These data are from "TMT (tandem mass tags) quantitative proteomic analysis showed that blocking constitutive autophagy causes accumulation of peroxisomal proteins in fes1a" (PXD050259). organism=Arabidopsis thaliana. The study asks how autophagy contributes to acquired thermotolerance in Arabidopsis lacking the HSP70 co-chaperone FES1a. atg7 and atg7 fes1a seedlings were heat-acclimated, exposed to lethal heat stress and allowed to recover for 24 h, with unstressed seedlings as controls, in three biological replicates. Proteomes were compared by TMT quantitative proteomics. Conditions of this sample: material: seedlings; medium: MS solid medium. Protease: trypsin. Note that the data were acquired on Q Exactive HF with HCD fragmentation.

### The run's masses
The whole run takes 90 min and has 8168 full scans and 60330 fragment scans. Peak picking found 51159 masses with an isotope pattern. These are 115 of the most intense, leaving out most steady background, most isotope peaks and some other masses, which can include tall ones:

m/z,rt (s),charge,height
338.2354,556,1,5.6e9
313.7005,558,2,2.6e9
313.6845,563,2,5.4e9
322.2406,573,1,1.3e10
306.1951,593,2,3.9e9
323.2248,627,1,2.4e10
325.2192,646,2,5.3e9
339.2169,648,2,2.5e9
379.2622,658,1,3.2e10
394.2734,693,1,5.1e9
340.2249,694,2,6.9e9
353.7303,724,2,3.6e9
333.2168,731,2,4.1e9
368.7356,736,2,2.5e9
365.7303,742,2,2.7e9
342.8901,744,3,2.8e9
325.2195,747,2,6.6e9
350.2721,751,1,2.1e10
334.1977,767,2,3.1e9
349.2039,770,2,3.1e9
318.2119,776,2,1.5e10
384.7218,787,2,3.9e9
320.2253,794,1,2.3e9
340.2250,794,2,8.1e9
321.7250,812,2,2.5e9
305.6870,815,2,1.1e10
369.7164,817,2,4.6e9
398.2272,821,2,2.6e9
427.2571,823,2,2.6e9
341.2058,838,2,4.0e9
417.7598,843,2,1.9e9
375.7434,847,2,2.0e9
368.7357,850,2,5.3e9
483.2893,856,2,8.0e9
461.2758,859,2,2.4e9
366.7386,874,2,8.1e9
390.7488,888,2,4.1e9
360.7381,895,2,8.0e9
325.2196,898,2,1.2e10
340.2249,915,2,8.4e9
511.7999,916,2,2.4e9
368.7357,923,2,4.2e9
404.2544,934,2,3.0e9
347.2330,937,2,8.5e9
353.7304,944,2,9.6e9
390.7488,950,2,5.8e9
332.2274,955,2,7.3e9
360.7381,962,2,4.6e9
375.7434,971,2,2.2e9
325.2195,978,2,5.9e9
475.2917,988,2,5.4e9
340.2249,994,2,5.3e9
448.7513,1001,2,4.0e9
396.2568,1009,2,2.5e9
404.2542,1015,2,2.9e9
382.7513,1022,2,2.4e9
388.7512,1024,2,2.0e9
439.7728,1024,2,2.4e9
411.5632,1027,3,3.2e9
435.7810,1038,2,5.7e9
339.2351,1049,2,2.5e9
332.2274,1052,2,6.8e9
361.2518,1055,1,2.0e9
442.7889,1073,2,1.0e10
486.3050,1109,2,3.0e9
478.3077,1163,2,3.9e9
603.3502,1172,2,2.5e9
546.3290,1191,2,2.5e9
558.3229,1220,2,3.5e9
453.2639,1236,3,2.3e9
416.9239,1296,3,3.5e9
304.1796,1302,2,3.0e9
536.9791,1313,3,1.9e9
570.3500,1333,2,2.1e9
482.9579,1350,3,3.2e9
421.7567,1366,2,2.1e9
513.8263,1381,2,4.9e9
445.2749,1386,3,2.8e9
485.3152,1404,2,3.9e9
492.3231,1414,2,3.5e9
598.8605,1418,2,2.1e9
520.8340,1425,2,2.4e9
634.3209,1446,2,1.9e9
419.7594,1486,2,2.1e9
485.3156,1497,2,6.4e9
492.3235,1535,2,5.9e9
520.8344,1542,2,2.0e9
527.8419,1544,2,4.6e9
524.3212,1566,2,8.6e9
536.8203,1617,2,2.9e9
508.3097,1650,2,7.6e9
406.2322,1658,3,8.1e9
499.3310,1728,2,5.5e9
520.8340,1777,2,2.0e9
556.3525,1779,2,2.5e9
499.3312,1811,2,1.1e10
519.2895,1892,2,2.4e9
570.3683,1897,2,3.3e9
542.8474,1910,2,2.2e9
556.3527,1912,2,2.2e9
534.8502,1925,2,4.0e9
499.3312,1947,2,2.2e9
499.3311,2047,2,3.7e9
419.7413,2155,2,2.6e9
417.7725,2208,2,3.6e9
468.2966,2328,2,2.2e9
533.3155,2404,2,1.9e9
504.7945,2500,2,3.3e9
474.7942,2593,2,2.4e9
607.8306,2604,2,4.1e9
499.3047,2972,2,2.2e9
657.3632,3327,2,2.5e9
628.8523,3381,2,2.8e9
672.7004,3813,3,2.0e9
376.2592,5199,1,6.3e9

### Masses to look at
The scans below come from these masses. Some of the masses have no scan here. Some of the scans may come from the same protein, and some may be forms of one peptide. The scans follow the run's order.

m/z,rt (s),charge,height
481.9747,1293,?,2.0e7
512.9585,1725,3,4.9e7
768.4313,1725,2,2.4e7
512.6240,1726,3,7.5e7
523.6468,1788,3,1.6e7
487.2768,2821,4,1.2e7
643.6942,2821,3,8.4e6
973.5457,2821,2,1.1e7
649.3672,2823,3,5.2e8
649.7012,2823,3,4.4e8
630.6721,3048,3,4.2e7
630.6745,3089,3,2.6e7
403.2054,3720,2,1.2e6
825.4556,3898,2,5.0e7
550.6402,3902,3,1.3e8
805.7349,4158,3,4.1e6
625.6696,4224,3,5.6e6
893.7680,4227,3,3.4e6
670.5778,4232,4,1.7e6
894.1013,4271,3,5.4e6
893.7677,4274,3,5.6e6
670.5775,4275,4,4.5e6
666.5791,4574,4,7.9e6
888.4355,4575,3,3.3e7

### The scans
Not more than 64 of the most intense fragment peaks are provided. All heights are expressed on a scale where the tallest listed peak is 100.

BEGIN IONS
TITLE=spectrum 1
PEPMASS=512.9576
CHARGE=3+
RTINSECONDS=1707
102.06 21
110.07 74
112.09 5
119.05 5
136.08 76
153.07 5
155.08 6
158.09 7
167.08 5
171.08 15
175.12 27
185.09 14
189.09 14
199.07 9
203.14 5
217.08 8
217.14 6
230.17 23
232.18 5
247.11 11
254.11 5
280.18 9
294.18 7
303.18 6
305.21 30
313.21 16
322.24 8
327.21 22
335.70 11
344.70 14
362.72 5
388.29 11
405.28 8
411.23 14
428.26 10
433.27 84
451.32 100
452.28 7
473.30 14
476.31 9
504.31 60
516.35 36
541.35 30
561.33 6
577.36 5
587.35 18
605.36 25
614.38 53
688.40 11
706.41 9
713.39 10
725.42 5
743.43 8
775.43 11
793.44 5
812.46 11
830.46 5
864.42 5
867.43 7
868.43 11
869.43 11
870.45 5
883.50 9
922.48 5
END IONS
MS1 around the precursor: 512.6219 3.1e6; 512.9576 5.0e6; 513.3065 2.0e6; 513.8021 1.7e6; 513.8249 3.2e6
Candidate: (tmtpro)-QATTSEYK(tmtpro) isolated at M+1
ID confidence: 0.99
Also possible: nothing close
Peak identities:
- 451.32: y1
- 614.38: y2
- 743.43: y3
- 830.46: y4
- 433.27: b1
- 504.31: b2
- 605.36: b3
- 706.41: b4
- 793.44: b5
- 922.48: b6
- 725.42: y3-H2O
- 587.35: b3-H2O
- 688.40: b4-H2O
- 775.43: b5-H2O
- 405.28: a1
- 476.31: a2
- 577.36: a3
- 171.08: internal TS-H2O
- 189.09: internal TS
- 199.07: internal SE-H2O
- 217.08: internal SE
- 102.06: imm E
- 136.08: imm Y
- 305.21: tag ion

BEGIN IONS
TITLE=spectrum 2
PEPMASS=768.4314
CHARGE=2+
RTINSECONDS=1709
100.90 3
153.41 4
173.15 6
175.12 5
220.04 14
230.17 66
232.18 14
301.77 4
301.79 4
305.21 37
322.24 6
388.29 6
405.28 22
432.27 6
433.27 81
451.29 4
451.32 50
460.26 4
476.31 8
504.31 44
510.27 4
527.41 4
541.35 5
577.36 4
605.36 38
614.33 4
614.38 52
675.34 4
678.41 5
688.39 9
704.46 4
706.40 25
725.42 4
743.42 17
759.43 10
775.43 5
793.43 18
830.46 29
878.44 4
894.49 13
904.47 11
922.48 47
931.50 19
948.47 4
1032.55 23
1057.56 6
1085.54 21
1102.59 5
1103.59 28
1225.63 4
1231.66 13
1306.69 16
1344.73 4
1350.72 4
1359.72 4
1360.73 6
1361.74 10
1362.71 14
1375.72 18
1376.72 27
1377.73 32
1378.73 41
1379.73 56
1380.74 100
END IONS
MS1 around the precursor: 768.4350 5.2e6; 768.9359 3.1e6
Candidate: (tmtpro)-QATTSEYK(tmtpro)
ID confidence: 0.99
Also possible: nothing close
Peak identities:
- 451.32: y1
- 614.38: y2
- 743.42: y3
- 830.46: y4
- 931.50: y5
- 1032.55: y6
- 1103.59: y7
- 433.27: b1
- 504.31: b2
- 605.36: b3
- 706.40: b4
- 793.43: b5
- 922.48: b6
- 1085.54: b7
- 725.42: y3-H2O
- 688.39: b4-H2O
- 775.43: b5-H2O
- 904.47: b6-H2O
- 405.28: a1
- 476.31: a2
- 577.36: a3
- 678.41: a4
- 894.49: a6
- 759.43: precursor-H2O²⁺
- 305.21: tag ion

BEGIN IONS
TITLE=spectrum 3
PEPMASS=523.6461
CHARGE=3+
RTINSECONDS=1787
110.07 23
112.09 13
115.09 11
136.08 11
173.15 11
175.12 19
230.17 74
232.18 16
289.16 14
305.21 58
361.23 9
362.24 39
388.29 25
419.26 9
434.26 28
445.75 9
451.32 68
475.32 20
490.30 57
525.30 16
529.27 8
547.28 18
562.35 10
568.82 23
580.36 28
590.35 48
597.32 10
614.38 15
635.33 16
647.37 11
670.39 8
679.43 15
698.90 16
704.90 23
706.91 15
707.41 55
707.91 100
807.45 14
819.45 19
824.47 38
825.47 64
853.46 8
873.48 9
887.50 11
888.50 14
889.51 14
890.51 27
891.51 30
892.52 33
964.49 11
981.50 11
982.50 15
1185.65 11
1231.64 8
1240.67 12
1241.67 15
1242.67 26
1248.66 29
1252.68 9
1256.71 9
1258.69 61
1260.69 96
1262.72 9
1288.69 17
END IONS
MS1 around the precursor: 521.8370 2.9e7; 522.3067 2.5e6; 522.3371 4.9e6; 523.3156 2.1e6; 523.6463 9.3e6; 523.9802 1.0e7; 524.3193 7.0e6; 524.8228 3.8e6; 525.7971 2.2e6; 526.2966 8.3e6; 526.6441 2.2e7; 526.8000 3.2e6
Candidate: (tmtpro)-GIDGSRVEK(tmtpro)
ID confidence: 0.99
Also possible: nothing close
Peak identities:
- 451.32: y1
- 580.36: y2
- 679.43: y3
- 490.30: y6²⁺
- 362.24: b1
- 475.32: b2
- 590.35: b3
- 647.37: b4
- 890.51: b6
- 445.75: b6²⁺
- 873.48: b6-NH3
- 562.35: a3
- 112.09: imm R-NH3
- 305.21: tag ion
- 891.51: b6 M+1
- 892.52: b6 M+2

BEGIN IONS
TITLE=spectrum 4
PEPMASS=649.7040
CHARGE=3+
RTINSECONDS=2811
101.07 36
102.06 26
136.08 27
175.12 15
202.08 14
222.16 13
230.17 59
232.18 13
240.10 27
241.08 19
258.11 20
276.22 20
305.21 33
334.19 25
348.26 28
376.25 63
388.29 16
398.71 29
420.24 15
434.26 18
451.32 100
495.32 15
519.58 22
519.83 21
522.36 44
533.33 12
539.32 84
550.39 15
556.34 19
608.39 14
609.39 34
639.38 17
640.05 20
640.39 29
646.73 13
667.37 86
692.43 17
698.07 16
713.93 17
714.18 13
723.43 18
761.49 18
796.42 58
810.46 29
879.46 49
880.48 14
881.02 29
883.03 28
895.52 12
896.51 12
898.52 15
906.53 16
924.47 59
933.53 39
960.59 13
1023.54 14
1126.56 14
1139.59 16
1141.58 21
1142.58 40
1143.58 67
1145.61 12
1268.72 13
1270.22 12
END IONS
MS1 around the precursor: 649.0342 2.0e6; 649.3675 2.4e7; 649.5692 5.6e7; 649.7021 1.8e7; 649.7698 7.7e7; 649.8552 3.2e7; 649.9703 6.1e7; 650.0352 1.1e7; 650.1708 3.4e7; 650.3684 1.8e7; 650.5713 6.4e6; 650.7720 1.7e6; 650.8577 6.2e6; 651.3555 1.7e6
Candidate: (tmtpro)-AYQEQVLSNSAK(tmtpro) isolated at M+1
ID confidence: 0.99
Also possible: nothing close
Peak identities:
- 451.32: y1
- 522.36: y2
- 609.39: y3
- 723.43: y4
- 810.46: y5
- 376.25: b1
- 539.32: b2
- 667.37: b3
- 796.42: b4
- 924.47: b5
- 1023.54: b6
- 906.53: y6-NH3
- 348.26: a1
- 639.38: a3
- 101.07: imm Q
- 102.06: imm E
- 136.08: imm Y
- 305.21: tag ion
- 640.39: a3 M+1

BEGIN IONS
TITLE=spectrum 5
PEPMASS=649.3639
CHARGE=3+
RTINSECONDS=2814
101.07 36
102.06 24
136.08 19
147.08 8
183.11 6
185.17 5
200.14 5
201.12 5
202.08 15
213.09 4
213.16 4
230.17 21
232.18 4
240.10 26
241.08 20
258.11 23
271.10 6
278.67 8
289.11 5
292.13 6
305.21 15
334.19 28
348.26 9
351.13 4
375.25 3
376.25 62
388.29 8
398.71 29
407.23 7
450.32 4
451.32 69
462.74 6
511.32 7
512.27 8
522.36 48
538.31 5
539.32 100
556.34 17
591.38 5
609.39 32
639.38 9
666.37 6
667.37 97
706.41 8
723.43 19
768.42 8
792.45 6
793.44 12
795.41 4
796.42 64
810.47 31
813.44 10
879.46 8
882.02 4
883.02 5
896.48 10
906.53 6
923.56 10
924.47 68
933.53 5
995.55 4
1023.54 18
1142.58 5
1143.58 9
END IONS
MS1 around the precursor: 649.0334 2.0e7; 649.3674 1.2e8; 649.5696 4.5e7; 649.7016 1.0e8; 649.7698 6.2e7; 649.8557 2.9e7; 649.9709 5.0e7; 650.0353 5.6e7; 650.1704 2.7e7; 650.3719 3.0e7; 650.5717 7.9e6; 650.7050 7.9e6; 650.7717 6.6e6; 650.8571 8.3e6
Candidate: (tmtpro)-AYQEQVLSNSAK(tmtpro)
ID confidence: 0.99
Also possible: nothing close
Peak identities:
- 451.32: y1
- 522.36: y2
- 609.39: y3
- 723.43: y4
- 810.47: y5
- 923.56: y6
- 376.25: b1
- 539.32: b2
- 667.37: b3
- 796.42: b4
- 924.47: b5
- 1023.54: b6
- 591.38: y3-H2O
- 706.41: y4-NH3
- 792.45: y5-H2O
- 793.44: y5-NH3
- 348.26: a1
- 511.32: a2
- 639.38: a3
- 768.42: a4
- 896.48: a5
- 995.55: a6
- 183.11: internal LS-H2O
- 185.17: internal VL-CO
- 201.12: internal LS
- 202.08: internal SN
- 213.16: internal VL
- 240.10: internal QE-H2O
- 258.11: internal QE
- 271.10: internal SNS-H2O
- 289.11: internal SNS
- 292.13: internal YQ
- 101.07: imm Q
- 102.06: imm E
- 136.08: imm Y
- 305.21: tag ion

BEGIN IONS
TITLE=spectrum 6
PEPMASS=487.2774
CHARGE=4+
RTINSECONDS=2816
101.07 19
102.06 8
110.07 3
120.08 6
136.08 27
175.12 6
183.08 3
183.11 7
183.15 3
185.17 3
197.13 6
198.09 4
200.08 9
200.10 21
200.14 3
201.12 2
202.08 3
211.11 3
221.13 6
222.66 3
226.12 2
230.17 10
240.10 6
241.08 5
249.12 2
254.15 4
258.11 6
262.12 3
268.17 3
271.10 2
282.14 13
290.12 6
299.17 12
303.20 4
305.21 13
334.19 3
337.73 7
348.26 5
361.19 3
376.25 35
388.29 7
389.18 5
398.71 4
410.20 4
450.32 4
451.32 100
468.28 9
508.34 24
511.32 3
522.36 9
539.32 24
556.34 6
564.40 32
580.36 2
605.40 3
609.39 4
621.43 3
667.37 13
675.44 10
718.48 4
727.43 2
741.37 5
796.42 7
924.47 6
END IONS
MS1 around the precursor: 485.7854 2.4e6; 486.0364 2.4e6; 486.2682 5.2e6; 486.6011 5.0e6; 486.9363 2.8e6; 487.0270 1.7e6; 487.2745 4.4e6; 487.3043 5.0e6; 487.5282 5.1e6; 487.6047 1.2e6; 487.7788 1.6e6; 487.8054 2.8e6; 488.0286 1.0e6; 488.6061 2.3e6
Same neutral mass as scan 5, at another charge and at about the same time. Recurring here: that scan's b1, b2, b3, b4, b5, y1, y2 and y3.
Candidate: (tmtpro)-AYQEQVLSNSAK(tmtpro)
ID confidence: 0.99
Also possible: nothing close
Peak identities:
- 451.32: y1
- 522.36: y2
- 609.39: y3
- 376.25: b1
- 539.32: b2
- 667.37: b3
- 796.42: b4
- 924.47: b5
- 348.26: a1
- 511.32: a2
- 183.11: internal LS-H2O
- 201.12: internal LS
- 202.08: internal SN
- 240.10: internal QE-H2O
- 258.11: internal QE
- 101.07: imm Q
- 102.06: imm E
- 136.08: imm Y
- 305.21: tag ion

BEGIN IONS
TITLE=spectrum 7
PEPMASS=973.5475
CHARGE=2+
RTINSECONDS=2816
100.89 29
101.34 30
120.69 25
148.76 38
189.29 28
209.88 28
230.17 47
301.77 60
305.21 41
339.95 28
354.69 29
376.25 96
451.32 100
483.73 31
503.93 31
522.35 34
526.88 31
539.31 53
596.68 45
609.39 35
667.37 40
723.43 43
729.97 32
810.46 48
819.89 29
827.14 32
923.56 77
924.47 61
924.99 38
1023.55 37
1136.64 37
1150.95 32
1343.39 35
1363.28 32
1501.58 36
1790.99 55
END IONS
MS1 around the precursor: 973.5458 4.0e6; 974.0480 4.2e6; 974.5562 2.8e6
Same neutral mass as scan 6, at another charge and at about the same time. The peaks in common include scan 6's b1, b2, b3, b5, y1 and y3.
Candidate: (tmtpro)-AYQEQVLSNSAK(tmtpro)
ID confidence: 0.99
Also possible: nothing close
Peak identities:
- 451.32: y1
- 609.39: y3
- 723.43: y4
- 810.46: y5
- 923.56: y6
- 376.25: b1
- 539.31: b2
- 667.37: b3
- 924.47: b5
- 1023.55: b6
- 305.21: tag ion

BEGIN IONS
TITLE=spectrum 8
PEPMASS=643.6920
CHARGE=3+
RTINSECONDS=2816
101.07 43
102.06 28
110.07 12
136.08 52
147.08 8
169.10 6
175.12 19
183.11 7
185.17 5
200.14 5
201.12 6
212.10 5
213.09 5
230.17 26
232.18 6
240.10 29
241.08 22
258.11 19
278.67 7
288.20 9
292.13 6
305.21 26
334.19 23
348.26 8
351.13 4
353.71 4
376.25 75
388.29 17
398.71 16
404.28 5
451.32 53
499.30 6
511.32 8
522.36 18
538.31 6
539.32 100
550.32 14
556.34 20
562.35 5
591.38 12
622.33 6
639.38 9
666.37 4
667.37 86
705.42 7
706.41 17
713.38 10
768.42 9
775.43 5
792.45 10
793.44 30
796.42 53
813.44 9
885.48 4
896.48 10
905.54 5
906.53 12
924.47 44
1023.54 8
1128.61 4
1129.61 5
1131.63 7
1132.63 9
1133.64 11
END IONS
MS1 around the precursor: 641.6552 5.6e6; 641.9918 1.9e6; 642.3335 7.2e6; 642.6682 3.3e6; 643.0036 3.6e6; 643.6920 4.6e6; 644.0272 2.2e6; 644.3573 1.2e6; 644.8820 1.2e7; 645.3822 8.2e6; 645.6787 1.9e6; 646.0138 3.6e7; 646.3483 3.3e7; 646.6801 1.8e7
Against scan 5, this peptide measures about 17.02 Da lighter. The peaks in common include that scan's b1, b2, b3, b4, b5, b6, y1 and y2. Moved by the same mass: that scan's y4 to 706.41, y5 to 793.44, y6 to 906.53.
Candidate: (tmtpro)-AYQEQVLSN(-nh3)SAK(tmtpro)
ID confidence: 0.75
Also possible: anything else [0.25]
Peak identities:
- 451.32: y1
- 522.36: y2
- 706.41: y4
- 353.71: y4²⁺
- 793.44: y5
- 906.53: y6
- 376.25: b1
- 539.32: b2
- 667.37: b3
- 796.42: b4
- 924.47: b5
- 1023.54: b6
- 591.38: y3-H2O
- 775.43: y5-H2O
- 348.26: a1
- 511.32: a2
- 639.38: a3
- 768.42: a4
- 896.48: a5
- 183.11: internal LS-H2O
- 201.12: internal LS
- 240.10: internal QE-H2O
- 258.11: internal QE
- 292.13: internal YQ
- 101.07: imm Q
- 102.06: imm E
- 136.08: imm Y
- 305.21: tag ion

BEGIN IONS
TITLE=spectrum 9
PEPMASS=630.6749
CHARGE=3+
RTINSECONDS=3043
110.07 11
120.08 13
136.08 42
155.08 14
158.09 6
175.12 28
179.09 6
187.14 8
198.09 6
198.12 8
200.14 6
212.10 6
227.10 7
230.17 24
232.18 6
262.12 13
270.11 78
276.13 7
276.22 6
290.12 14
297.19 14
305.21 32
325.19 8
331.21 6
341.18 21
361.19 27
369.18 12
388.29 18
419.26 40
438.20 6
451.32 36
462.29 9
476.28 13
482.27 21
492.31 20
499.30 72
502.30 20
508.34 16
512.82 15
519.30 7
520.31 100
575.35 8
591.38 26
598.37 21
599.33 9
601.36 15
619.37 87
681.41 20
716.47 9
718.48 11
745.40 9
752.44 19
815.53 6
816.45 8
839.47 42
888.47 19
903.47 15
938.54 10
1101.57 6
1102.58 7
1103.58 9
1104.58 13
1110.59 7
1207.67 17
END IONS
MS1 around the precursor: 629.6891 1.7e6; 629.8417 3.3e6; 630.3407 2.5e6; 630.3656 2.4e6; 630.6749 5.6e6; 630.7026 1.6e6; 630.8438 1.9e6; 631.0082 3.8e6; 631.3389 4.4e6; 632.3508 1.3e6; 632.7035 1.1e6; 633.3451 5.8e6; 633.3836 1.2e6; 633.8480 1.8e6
Candidate: (tmtpro)-NTVPGDVSAM(ox)VPGGIR
ID confidence: 0.99
Also possible: nothing close
Peak identities:
- 175.12: y1
- 499.30: y5
- 598.37: y6
- 745.40: y7
- 816.45: y8
- 903.47: y9
- 419.26: b1
- 520.31: b2
- 619.37: b3
- 888.47: b6
- 158.09: y1-NH3
- 482.27: y5-NH3
- 681.41: y7-CH4SO
- 752.44: y8-CH4SO
- 839.47: y9-CH4SO
- 938.54: y10-CH4SO
- 1110.59: y12-CH4SO
- 502.30: b2-H2O
- 601.36: b3-H2O
- 492.31: a2
- 591.38: a3
- 155.08: internal PG
- 212.10: internal PGG
- 270.11: internal PGD
- 325.19: internal PGGI
- 369.18: internal VPGD
- 305.21: tag ion

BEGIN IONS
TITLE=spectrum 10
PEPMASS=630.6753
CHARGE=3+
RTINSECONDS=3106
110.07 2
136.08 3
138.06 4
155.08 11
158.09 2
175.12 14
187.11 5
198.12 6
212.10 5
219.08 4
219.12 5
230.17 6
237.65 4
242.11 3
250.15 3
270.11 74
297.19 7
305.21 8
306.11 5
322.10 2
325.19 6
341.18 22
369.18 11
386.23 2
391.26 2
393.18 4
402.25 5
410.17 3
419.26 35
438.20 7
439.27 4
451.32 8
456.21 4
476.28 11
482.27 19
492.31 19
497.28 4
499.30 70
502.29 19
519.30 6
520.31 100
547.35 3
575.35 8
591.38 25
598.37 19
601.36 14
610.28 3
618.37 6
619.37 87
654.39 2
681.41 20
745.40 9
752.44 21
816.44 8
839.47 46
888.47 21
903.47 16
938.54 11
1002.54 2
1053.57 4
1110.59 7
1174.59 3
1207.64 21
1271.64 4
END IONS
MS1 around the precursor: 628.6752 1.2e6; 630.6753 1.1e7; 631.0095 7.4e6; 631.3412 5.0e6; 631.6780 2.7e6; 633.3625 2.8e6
The same precursor as scan 9. Shared peaks include that scan's b3, b6, y1, y5, y6, y7, y8 and y9.
Candidate: (tmtpro)-NTVPGDVSAM(ox)VPGGIR
ID confidence: 0.99
Also possible: nothing close
Peak identities:
- 175.12: y1
- 402.25: y4
- 499.30: y5
- 250.15: y5²⁺
- 598.37: y6
- 745.40: y7
- 816.44: y8
- 903.47: y9
- 1002.54: y10
- 1174.59: y12
- 1271.64: y13
- 419.26: b1
- 520.31: b2
- 619.37: b3
- 888.47: b6
- 158.09: y1-NH3
- 482.27: y5-NH3
- 681.41: y7-CH4SO
- 752.44: y8-CH4SO
- 839.47: y9-CH4SO
- 938.54: y10-CH4SO
- 1053.57: y11-CH4SO
- 1110.59: y12-CH4SO
- 1207.64: y13-CH4SO
- 502.29: b2-H2O
- 601.36: b3-H2O
- 391.26: a1
- 492.31: a2
- 591.38: a3
- 155.08: internal PG
- 187.11: internal VS
- 212.10: internal PGG
- 219.08: internal AM(ox)
- 270.11: internal PGD
- 306.11: internal SAM(ox)
- 325.19: internal PGGI
- 369.18: internal VPGD
- 456.21: internal PGDVS
- 305.21: tag ion

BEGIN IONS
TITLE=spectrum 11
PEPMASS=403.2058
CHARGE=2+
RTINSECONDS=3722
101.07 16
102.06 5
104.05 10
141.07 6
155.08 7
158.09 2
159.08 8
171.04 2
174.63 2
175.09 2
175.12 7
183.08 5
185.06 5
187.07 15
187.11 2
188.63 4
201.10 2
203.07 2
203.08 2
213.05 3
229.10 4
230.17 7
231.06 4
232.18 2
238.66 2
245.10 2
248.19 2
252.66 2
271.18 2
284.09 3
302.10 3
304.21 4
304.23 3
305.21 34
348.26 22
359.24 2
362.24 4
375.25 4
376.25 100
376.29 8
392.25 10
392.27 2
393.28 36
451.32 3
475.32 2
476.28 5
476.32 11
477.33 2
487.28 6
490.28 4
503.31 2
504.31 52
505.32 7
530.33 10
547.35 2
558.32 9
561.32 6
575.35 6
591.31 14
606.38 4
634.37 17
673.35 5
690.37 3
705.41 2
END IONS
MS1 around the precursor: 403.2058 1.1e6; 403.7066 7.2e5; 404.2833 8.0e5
Candidate: (ac)-AMAMALR
ID confidence: 0.90
Also possible: nothing close
Peak identities:
- 175.12: y1
- 359.24: y3
- 490.28: y4
- 561.32: y5
- 245.10: b2
- 158.09: y1-NH3
- 271.18: y2-NH3
- 104.05: imm M

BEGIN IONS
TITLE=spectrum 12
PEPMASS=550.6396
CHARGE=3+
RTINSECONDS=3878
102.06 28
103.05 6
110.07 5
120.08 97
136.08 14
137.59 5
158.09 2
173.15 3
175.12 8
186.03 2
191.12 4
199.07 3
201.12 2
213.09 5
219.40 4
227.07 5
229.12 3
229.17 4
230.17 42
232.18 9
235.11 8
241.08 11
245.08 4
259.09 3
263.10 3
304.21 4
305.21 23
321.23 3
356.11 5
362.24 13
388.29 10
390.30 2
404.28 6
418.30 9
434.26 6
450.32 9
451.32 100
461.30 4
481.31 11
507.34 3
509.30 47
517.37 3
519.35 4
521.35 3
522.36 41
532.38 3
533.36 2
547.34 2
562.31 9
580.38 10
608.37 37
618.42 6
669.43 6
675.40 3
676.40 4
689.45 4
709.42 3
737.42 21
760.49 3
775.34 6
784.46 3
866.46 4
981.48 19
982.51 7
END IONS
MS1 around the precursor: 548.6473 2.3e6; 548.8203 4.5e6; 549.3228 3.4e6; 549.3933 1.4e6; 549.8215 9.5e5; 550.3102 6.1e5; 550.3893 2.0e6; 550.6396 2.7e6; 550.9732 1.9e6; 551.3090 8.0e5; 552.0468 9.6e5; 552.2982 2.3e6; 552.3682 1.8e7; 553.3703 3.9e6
Candidate: (tmtpro)-GFVEEDFAK(tmtpro)
ID confidence: 0.99
Also possible: nothing close
Peak identities:
- 451.32: y1
- 522.36: y2
- 669.43: y3
- 784.46: y4
- 362.24: b1
- 509.30: b2
- 608.37: b3
- 737.42: b4
- 866.46: b5
- 981.48: b6
- 481.31: a2
- 580.38: a3
- 709.42: a4
- 201.12: internal VE-CO
- 227.07: internal ED-H2O
- 229.12: internal VE
- 235.11: internal DF-CO
- 241.08: internal EE-H2O
- 245.08: internal ED
- 259.09: internal EE
- 263.10: internal DF
- 102.06: imm E
- 120.08: imm F
- 305.21: tag ion

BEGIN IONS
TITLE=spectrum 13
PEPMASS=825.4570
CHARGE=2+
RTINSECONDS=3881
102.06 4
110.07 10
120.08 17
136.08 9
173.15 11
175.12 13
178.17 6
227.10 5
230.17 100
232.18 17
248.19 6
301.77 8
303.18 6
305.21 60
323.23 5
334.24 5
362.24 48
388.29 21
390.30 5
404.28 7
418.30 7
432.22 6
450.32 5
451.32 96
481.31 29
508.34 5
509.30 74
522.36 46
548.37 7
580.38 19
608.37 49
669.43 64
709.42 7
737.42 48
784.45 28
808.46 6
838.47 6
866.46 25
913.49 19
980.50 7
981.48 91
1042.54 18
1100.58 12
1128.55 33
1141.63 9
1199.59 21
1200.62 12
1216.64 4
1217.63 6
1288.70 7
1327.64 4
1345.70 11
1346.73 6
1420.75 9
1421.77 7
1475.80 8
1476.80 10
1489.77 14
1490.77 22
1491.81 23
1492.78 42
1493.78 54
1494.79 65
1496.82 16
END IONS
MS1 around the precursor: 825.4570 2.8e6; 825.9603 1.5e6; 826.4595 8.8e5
Same neutral mass as scan 12, in a different charge state and at about the same time. Shared peaks include scan 12's b3, b4, b5, b6, y1, y2, y3 and y4.
Candidate: (tmtpro)-GFVEEDFAK(tmtpro)
ID confidence: 0.99
Also possible: nothing close
Peak identities:
- 451.32: y1
- 522.36: y2
- 669.43: y3
- 784.45: y4
- 913.49: y5
- 1042.54: y6
- 362.24: b1
- 509.30: b2
- 608.37: b3
- 737.42: b4
- 866.46: b5
- 981.48: b6
- 1128.55: b7
- 1199.59: b8
- 334.24: a1
- 481.31: a2
- 580.38: a3
- 709.42: a4
- 102.06: imm E
- 120.08: imm F
- 305.21: tag ion

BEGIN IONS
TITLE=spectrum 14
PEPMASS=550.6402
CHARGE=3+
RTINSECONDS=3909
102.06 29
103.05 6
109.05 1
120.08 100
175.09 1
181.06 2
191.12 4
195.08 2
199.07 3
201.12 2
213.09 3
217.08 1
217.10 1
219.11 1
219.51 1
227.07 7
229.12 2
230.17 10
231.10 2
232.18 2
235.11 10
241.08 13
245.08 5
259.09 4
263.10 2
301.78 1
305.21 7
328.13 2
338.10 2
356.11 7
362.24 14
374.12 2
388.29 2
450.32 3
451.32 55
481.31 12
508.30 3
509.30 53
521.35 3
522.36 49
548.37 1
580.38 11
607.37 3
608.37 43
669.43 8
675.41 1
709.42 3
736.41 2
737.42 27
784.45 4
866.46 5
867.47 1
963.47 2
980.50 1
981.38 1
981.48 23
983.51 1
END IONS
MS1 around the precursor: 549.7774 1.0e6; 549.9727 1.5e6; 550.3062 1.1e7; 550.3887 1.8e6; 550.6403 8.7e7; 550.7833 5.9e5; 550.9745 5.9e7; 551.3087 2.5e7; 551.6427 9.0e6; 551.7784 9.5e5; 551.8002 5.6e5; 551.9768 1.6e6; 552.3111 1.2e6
The same neutral mass as scan 13, at another charge and at about the same time. The peaks in common include scan 13's b3, b4, b5, b6, y1, y2, y3 and y4.
Candidate: (tmtpro)-GFVEEDFAK(tmtpro)
ID confidence: 0.99
Also possible: nothing close
Peak identities:
- 451.32: y1
- 522.36: y2
- 669.43: y3
- 784.45: y4
- 362.24: b1
- 509.30: b2
- 608.37: b3
- 737.42: b4
- 866.46: b5
- 981.48: b6
- 963.47: b6-H2O
- 481.31: a2
- 580.38: a3
- 709.42: a4
- 191.12: internal FA-CO
- 201.12: internal VE-CO
- 217.08: internal ED-CO
- 219.11: internal FA
- 227.07: internal ED-H2O
- 229.12: internal VE
- 231.10: internal EE-CO
- 235.11: internal DF-CO
- 241.08: internal EE-H2O
- 245.08: internal ED
- 259.09: internal EE
- 263.10: internal DF
- 356.11: internal EED-H2O
- 374.12: internal EED
- 102.06: imm E
- 120.08: imm F
- 305.21: tag ion

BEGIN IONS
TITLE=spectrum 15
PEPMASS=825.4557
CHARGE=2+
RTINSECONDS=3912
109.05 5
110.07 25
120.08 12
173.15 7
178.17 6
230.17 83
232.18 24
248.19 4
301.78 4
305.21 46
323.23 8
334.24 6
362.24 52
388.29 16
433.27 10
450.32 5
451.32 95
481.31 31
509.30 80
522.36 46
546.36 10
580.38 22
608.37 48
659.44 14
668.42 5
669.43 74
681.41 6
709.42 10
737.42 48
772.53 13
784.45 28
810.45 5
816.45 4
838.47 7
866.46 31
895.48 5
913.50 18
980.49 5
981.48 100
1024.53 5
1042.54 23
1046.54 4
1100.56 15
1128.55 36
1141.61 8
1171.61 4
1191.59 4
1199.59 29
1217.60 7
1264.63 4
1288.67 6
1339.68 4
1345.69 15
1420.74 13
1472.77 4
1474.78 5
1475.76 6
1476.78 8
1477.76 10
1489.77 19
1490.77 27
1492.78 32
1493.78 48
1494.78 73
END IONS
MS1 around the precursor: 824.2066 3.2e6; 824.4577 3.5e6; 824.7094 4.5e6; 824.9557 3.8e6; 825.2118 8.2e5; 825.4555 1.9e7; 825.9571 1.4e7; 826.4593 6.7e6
The same neutral mass as scan 12, in a different charge state. The peaks in common include that scan's b3, b4, b5, b6, y1, y2, y3 and y4.
Candidate: (tmtpro)-GFVEEDFAK(tmtpro)
ID confidence: 0.99
Also possible: nothing close
Peak identities:
- 451.32: y1
- 522.36: y2
- 669.43: y3
- 784.45: y4
- 913.50: y5
- 1042.54: y6
- 1141.61: y7
- 1288.67: y8
- 362.24: b1
- 509.30: b2
- 608.37: b3
- 737.42: b4
- 866.46: b5
- 981.48: b6
- 1128.55: b7
- 1199.59: b8
- 895.48: y5-H2O
- 1024.53: y6-H2O
- 334.24: a1
- 481.31: a2
- 580.38: a3
- 709.42: a4
- 838.47: a5
- 1100.56: a7
- 816.45: precursor-H2O²⁺
- 120.08: imm F
- 305.21: tag ion

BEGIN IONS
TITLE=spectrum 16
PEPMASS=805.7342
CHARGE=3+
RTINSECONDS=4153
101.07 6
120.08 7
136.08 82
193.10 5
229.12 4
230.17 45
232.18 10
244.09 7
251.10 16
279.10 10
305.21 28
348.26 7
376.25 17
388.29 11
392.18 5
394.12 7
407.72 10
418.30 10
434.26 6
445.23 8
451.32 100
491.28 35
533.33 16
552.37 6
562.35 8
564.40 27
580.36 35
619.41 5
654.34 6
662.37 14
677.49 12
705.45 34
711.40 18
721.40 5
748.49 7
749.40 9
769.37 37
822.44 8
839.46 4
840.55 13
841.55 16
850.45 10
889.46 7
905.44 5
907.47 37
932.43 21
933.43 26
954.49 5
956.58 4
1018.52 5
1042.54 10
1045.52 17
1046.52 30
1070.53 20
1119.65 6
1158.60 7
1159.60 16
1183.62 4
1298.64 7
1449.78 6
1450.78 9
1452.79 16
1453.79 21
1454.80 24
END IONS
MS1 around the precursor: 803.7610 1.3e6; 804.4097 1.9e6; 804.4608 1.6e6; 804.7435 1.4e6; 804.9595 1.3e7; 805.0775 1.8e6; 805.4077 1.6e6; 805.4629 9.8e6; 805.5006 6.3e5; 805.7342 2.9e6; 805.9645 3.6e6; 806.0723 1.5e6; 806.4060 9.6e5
Candidate: (tmtpro)-LDESTGYIDYDQMEK(tmtpro)
ID confidence: 0.99
Also possible: nothing close
Peak identities:
- 451.32: y1
- 580.36: y2
- 711.40: y3
- 839.46: y4
- 954.49: y5
- 418.30: b1
- 533.33: b2
- 662.37: b3
- 749.40: b4
- 850.45: b5
- 907.47: b6
- 1070.53: b7
- 1183.62: b8
- 1298.64: b9
- 562.35: y2-H2O
- 822.44: y4-NH3
- 889.46: b6-H2O
- 721.40: a4
- 1042.54: a7
- 229.12: internal ID
- 244.09: internal DQ
- 251.10: internal DY-CO
- 279.10: internal DY
- 392.18: internal YID
- 394.12: internal DYD
- 101.07: imm Q
- 136.08: imm Y
- 305.21: tag ion
Probably mixed in: (tmtpro)-ADYDYLIK(tmtpro) [z=2] - b2 491.28, y2 564.40, b3 654.34, y3 677.49, b4 769.37, y4 840.55, b5 932.43, b6 1045.52, b7 1158.60

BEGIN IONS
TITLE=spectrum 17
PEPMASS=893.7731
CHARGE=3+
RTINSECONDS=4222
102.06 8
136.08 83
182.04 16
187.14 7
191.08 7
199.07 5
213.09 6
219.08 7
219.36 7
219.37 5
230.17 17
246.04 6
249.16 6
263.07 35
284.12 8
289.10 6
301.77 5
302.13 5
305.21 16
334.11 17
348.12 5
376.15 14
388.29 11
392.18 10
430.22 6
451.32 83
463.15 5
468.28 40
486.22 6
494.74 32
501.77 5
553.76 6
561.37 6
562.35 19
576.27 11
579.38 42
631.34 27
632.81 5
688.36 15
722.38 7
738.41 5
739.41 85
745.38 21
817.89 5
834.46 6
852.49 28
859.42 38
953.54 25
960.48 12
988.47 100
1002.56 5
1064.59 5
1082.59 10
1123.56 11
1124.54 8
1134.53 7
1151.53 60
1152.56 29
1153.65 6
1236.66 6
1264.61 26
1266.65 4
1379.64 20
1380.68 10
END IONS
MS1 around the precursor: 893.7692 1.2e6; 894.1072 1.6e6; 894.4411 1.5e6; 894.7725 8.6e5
Candidate: (tmtpro)-YYGGNEYIDM(ox)AETLC(cam)QK(tmtpro)
ID confidence: 0.99
Also possible: nothing close
Peak identities:
- 451.32: y1
- 579.38: y2
- 739.41: y3
- 852.49: y4
- 953.54: y5
- 1082.59: y6
- 468.28: b1
- 631.34: b2
- 688.36: b3
- 745.38: b4
- 859.42: b5
- 988.47: b6
- 1151.53: b7
- 1264.61: b8
- 1379.64: b9
- 561.37: y2-H2O
- 562.35: y2-NH3
- 722.38: y3-NH3
- 1236.66: y8-CH4SO
- 960.48: a6
- 191.08: internal M(ox)A-CO
- 219.08: internal M(ox)A
- 263.07: internal DM(ox)
- 284.12: internal AET-H2O
- 289.10: internal C(cam)Q
- 302.13: internal AET
- 334.11: internal DM(ox)A
- 348.12: internal M(ox)AE
- 376.15: internal IDM(ox)
- 392.18: internal YID
- 463.15: internal DM(ox)AE
- 102.06: imm E
- 136.08: imm Y
- 305.21: tag ion

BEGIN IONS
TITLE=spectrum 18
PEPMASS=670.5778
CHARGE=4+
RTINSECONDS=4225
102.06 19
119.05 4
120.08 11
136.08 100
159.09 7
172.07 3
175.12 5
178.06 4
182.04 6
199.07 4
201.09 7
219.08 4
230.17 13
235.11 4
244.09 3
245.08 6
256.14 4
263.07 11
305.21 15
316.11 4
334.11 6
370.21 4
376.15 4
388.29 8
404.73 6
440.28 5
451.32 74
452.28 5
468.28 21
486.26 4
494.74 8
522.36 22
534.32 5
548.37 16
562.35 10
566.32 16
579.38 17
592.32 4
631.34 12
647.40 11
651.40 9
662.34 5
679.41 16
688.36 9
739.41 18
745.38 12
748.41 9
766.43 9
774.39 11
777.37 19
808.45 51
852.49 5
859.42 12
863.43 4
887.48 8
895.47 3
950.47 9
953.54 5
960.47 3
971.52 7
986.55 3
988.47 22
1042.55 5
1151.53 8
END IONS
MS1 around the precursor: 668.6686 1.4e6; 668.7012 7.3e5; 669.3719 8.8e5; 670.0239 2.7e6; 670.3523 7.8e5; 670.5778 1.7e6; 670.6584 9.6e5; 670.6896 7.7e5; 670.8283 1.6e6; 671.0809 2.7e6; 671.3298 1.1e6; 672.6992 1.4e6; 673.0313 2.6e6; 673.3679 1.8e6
The same neutral mass as scan 17, in a different charge state and at about the same time. Shared peaks include that scan's b5, b6, b7, y1, y2, y3, y4 and y5.
Candidate: (tmtpro)-YYGGNEYIDM(ox)AETLC(cam)QK(tmtpro)
ID confidence: 0.99
Also possible: nothing close
Peak identities:
- 451.32: y1
- 579.38: y2
- 739.41: y3
- 370.21: y3²⁺
- 852.49: y4
- 953.54: y5
- 468.28: b1
- 631.34: b2
- 688.36: b3
- 745.38: b4
- 859.42: b5
- 988.47: b6
- 1151.53: b7
- 562.35: y2-NH3
- 440.28: a1
- 960.47: a6
- 172.07: internal GN
- 201.09: internal AE
- 219.08: internal M(ox)A
- 244.09: internal NE
- 263.07: internal DM(ox)
- 334.11: internal DM(ox)A
- 376.15: internal IDM(ox)
- 102.06: imm E
- 136.08: imm Y
- 305.21: tag ion

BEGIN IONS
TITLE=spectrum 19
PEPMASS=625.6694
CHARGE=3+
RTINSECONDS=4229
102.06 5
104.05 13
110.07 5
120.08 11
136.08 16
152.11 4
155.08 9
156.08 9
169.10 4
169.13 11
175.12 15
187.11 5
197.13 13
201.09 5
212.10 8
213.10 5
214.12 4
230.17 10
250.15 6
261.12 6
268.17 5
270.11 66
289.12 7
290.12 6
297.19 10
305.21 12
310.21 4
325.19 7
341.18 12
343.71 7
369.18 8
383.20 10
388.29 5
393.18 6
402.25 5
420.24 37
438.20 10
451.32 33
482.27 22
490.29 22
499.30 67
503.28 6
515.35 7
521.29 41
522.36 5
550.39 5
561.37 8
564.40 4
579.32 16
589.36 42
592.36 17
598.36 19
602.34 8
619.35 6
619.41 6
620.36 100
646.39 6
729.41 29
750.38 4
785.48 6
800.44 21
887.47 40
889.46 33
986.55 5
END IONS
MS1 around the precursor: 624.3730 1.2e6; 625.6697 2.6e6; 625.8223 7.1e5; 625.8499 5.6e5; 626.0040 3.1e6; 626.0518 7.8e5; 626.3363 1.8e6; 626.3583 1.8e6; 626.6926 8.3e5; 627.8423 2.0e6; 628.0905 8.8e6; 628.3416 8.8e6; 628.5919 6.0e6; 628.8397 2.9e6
Compared with scan 9, this peptide measures about 15.02 Da lighter. Recurring here: scan 9's y1, y5 and y6.
Candidate: (tmtpro)-N(deam)TVPGDVSAMVPGGIR
ID confidence: 0.99
Also possible: nothing close
Peak identities:
- 175.12: y1
- 402.25: y4
- 499.30: y5
- 250.15: y5²⁺
- 598.36: y6
- 729.41: y7
- 800.44: y8
- 887.47: y9
- 986.55: y10
- 420.24: b1
- 521.29: b2
- 620.36: b3
- 889.46: b6
- 482.27: y5-NH3
- 503.28: b2-H2O
- 602.34: b3-H2O
- 592.36: a3
- 155.08: internal PG
- 169.10: internal VS-H2O
- 169.13: internal VP-CO
- 187.11: internal VS
- 197.13: internal VP
- 212.10: internal PGG
- 270.11: internal PGD
- 290.12: internal SAM
- 325.19: internal PGGI
- 369.18: internal VPGD
- 104.05: imm M
- 305.21: tag ion

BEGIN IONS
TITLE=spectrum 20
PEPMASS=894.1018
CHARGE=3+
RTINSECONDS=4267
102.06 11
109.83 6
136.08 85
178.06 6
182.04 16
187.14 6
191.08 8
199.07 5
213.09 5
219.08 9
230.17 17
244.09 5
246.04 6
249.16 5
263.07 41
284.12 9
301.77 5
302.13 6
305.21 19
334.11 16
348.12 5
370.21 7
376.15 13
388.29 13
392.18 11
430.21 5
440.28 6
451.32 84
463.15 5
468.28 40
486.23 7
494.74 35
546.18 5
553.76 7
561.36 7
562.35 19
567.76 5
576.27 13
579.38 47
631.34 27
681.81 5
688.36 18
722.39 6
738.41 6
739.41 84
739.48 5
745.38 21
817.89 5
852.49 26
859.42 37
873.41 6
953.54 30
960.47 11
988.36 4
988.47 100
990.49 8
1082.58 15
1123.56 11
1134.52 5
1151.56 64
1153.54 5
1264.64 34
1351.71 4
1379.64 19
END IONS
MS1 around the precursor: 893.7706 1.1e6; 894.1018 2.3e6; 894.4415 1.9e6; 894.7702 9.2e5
Candidate: (tmtpro)-YYGGNEYIDM(ox)AETLC(cam)QK(tmtpro) isolated at M+1
ID confidence: 0.99
Also possible: nothing close
Peak identities:
- 451.32: y1
- 579.38: y2
- 739.41: y3
- 370.21: y3²⁺
- 852.49: y4
- 953.54: y5
- 1082.58: y6
- 468.28: b1
- 631.34: b2
- 688.36: b3
- 745.38: b4
- 859.42: b5
- 988.47: b6
- 1379.64: b9
- 561.36: y2-H2O
- 562.35: y2-NH3
- 722.39: y3-NH3
- 440.28: a1
- 960.47: a6
- 191.08: internal M(ox)A-CO
- 219.08: internal M(ox)A
- 244.09: internal NE
- 263.07: internal DM(ox)
- 284.12: internal AET-H2O
- 302.13: internal AET
- 334.11: internal DM(ox)A
- 348.12: internal M(ox)AE
- 376.15: internal IDM(ox)
- 392.18: internal YID
- 463.15: internal DM(ox)AE
- 102.06: imm E
- 136.08: imm Y
- 305.21: tag ion

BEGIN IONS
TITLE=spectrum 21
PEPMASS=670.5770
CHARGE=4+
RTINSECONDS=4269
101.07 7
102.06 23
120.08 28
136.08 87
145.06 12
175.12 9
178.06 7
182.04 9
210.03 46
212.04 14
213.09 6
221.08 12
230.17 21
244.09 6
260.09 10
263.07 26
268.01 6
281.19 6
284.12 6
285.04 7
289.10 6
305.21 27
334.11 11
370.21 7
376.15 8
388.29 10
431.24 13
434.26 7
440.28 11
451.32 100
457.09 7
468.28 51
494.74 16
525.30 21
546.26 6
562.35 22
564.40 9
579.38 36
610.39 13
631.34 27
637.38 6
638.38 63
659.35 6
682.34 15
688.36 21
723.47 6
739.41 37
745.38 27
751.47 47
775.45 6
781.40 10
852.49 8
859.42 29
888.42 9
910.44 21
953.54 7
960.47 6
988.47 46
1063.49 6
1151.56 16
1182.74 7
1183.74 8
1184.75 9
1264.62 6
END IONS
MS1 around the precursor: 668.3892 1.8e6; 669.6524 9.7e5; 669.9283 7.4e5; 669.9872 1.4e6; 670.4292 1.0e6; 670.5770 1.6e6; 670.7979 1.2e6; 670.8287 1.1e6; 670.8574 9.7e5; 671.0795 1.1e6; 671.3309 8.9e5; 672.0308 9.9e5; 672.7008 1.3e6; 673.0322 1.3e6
Same precursor as scan 18. Shared peaks include that scan's b5, b6, y1, y2, y3, y3²⁺, y4 and y5.
Candidate: (tmtpro)-YYGGNEYIDM(ox)AETLC(cam)QK(tmtpro)
ID confidence: 0.99
Also possible: nothing close
Peak identities:
- 451.32: y1
- 579.38: y2
- 739.41: y3
- 370.21: y3²⁺
- 852.49: y4
- 953.54: y5
- 468.28: b1
- 631.34: b2
- 688.36: b3
- 745.38: b4
- 859.42: b5
- 988.47: b6
- 1264.62: b8
- 562.35: y2-NH3
- 440.28: a1
- 960.47: a6
- 244.09: internal NE
- 263.07: internal DM(ox)
- 289.10: internal C(cam)Q
- 334.11: internal DM(ox)A
- 376.15: internal IDM(ox)
- 101.07: imm Q
- 102.06: imm E
- 136.08: imm Y
- 305.21: tag ion

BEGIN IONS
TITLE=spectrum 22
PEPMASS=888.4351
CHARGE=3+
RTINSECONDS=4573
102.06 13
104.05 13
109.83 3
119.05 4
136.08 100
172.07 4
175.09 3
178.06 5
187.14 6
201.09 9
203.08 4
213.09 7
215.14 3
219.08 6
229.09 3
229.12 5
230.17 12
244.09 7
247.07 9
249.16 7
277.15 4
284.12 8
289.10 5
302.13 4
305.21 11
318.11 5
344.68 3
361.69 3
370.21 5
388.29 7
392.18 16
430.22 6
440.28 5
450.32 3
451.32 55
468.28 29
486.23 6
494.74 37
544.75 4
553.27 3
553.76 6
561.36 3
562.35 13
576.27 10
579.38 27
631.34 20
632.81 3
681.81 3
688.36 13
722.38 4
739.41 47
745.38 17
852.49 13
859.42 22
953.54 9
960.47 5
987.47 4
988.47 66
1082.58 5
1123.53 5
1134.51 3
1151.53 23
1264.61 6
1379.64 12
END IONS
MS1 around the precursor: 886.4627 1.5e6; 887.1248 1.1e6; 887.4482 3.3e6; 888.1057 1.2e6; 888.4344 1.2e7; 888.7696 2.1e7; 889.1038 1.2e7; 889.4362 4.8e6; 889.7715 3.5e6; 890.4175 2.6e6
Against scan 21, this peptide measures about 16.00 Da lighter. Recurring here: that scan's b6, b8, y1, y2, y3, y3²⁺, y4 and y5.
Candidate: (tmtpro)-YYGGNEYIDMAETLC(cam)QK(tmtpro)
ID confidence: 0.99
Also possible: nothing close
Peak identities:
- 451.32: y1
- 579.38: y2
- 739.41: y3
- 370.21: y3²⁺
- 852.49: y4
- 953.54: y5
- 1082.58: y6
- 468.28: b1
- 631.34: b2
- 688.36: b3
- 745.38: b4
- 859.42: b5
- 988.47: b6
- 1151.53: b7
- 1264.61: b8
- 1379.64: b9
- 562.35: y2-NH3
- 722.38: y3-NH3
- 361.69: y3-NH3²⁺
- 1134.51: b7-NH3
- 440.28: a1
- 960.47: a6
- 1123.53: a7
- 172.07: internal GN
- 175.09: internal MA-CO
- 187.14: internal TL-CO
- 201.09: internal AE
- 203.08: internal MA
- 215.14: internal TL
- 219.08: internal DM-CO
- 229.09: internal GGN
- 229.12: internal ID
- 244.09: internal NE
- 247.07: internal DM
- 249.16: internal YI-CO
- 277.15: internal YI
- 284.12: internal AET-H2O
- 289.10: internal C(cam)Q
- 302.13: internal AET
- 318.11: internal DMA
- 392.18: internal YID
- 102.06: imm E
- 104.05: imm M
- 136.08: imm Y
- 305.21: tag ion

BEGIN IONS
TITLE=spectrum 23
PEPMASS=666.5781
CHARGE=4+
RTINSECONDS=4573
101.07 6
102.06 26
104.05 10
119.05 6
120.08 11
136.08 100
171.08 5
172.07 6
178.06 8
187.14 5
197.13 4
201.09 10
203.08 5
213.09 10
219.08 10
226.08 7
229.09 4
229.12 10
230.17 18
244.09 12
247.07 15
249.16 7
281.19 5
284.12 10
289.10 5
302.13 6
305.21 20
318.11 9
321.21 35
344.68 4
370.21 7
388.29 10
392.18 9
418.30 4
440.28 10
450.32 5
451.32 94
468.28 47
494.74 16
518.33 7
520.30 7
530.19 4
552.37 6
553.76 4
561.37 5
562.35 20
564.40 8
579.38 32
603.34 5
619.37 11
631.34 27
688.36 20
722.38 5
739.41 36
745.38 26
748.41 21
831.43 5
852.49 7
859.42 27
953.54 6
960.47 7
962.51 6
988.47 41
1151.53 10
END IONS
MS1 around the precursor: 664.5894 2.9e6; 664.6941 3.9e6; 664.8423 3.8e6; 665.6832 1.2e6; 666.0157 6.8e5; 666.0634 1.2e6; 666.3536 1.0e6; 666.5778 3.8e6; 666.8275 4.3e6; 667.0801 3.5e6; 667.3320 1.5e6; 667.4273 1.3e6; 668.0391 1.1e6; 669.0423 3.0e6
Same neutral mass as scan 22, in a different charge state and at about the same time. Shared peaks include that scan's b6, b7, y1, y2, y3, y3²⁺, y4 and y5.
Candidate: (tmtpro)-YYGGNEYIDMAETLC(cam)QK(tmtpro)
ID confidence: 0.99
Also possible: nothing close
Peak identities:
- 451.32: y1
- 579.38: y2
- 739.41: y3
- 370.21: y3²⁺
- 852.49: y4
- 953.54: y5
- 494.74: y14⁴⁺
- 468.28: b1
- 631.34: b2
- 688.36: b3
- 745.38: b4
- 859.42: b5
- 988.47: b6
- 1151.53: b7
- 561.37: y2-H2O
- 562.35: y2-NH3
- 722.38: y3-NH3
- 440.28: a1
- 603.34: a2
- 831.43: a5
- 960.47: a6
- 172.07: internal GN
- 201.09: internal AE
- 203.08: internal MA
- 219.08: internal DM-CO
- 226.08: internal NE-H2O
- 229.09: internal GGN
- 229.12: internal ID
- 244.09: internal NE
- 247.07: internal DM
- 284.12: internal AET-H2O
- 289.10: internal C(cam)Q
- 302.13: internal AET
- 318.11: internal DMA
- 392.18: internal YID
- 101.07: imm Q
- 102.06: imm E
- 104.05: imm M
- 136.08: imm Y
- 305.21: tag ion

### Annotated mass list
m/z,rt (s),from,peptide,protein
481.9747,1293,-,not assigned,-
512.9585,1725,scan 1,(tmtpro)-QATTSEYK(tmtpro) isolated at M+1,SHM1
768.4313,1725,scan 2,(tmtpro)-QATTSEYK(tmtpro),SHM1
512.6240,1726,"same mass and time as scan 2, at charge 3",(tmtpro)-QATTSEYK(tmtpro),SHM1
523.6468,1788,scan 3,(tmtpro)-GIDGSRVEK(tmtpro),SHM1 (or a close relative)
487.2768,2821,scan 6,(tmtpro)-AYQEQVLSNSAK(tmtpro),SHM1
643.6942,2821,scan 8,(tmtpro)-AYQEQVLSN(-nh3)SAK(tmtpro) (uncertain),"SHM1, if the peptide is right"
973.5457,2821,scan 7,(tmtpro)-AYQEQVLSNSAK(tmtpro),SHM1
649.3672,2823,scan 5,(tmtpro)-AYQEQVLSNSAK(tmtpro),SHM1
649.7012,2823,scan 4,(tmtpro)-AYQEQVLSNSAK(tmtpro) isolated at M+1,SHM1
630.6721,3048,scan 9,(tmtpro)-NTVPGDVSAM(ox)VPGGIR,SHM1 (or a close relative)
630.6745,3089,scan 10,(tmtpro)-NTVPGDVSAM(ox)VPGGIR,SHM1 (or a close relative)
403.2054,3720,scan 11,(ac)-AMAMALR,SHM1
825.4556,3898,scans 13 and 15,(tmtpro)-GFVEEDFAK(tmtpro),SHM1
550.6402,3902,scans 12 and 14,(tmtpro)-GFVEEDFAK(tmtpro),SHM1
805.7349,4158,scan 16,(tmtpro)-LDESTGYIDYDQMEK(tmtpro),SHM1
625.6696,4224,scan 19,(tmtpro)-N(deam)TVPGDVSAMVPGGIR,SHM1 (or a close relative)
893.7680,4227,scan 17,(tmtpro)-YYGGNEYIDM(ox)AETLC(cam)QK(tmtpro),SHM1 (or a close relative)
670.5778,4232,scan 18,(tmtpro)-YYGGNEYIDM(ox)AETLC(cam)QK(tmtpro),SHM1 (or a close relative)
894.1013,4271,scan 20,(tmtpro)-YYGGNEYIDM(ox)AETLC(cam)QK(tmtpro) isolated at M+1,SHM1 (or a close relative)
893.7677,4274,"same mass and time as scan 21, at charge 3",(tmtpro)-YYGGNEYIDM(ox)AETLC(cam)QK(tmtpro),SHM1 (or a close relative)
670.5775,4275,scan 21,(tmtpro)-YYGGNEYIDM(ox)AETLC(cam)QK(tmtpro),SHM1 (or a close relative)
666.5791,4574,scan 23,(tmtpro)-YYGGNEYIDMAETLC(cam)QK(tmtpro),SHM1 (or a close relative)
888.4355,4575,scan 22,(tmtpro)-YYGGNEYIDMAETLC(cam)QK(tmtpro),SHM1 (or a close relative)

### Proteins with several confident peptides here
- Scans 1, 2, 3, 4, 5, 6, 7, 9, 10, 11, 12, 13, 14, 15, 16, 17, 18, 19, 20, 21, 22 and 23: 8 peptides of Serine hydroxymethyltransferase 1, mitochondrial (SHM1, Q9SZJ5). These scans cover residues 2-8, 111-127, 203-217, 346-365, 395-403, 415-430 and 440-448 of its 517 residues. 3 of the peptides could also come from a close relative. Scan 8 may belong here too.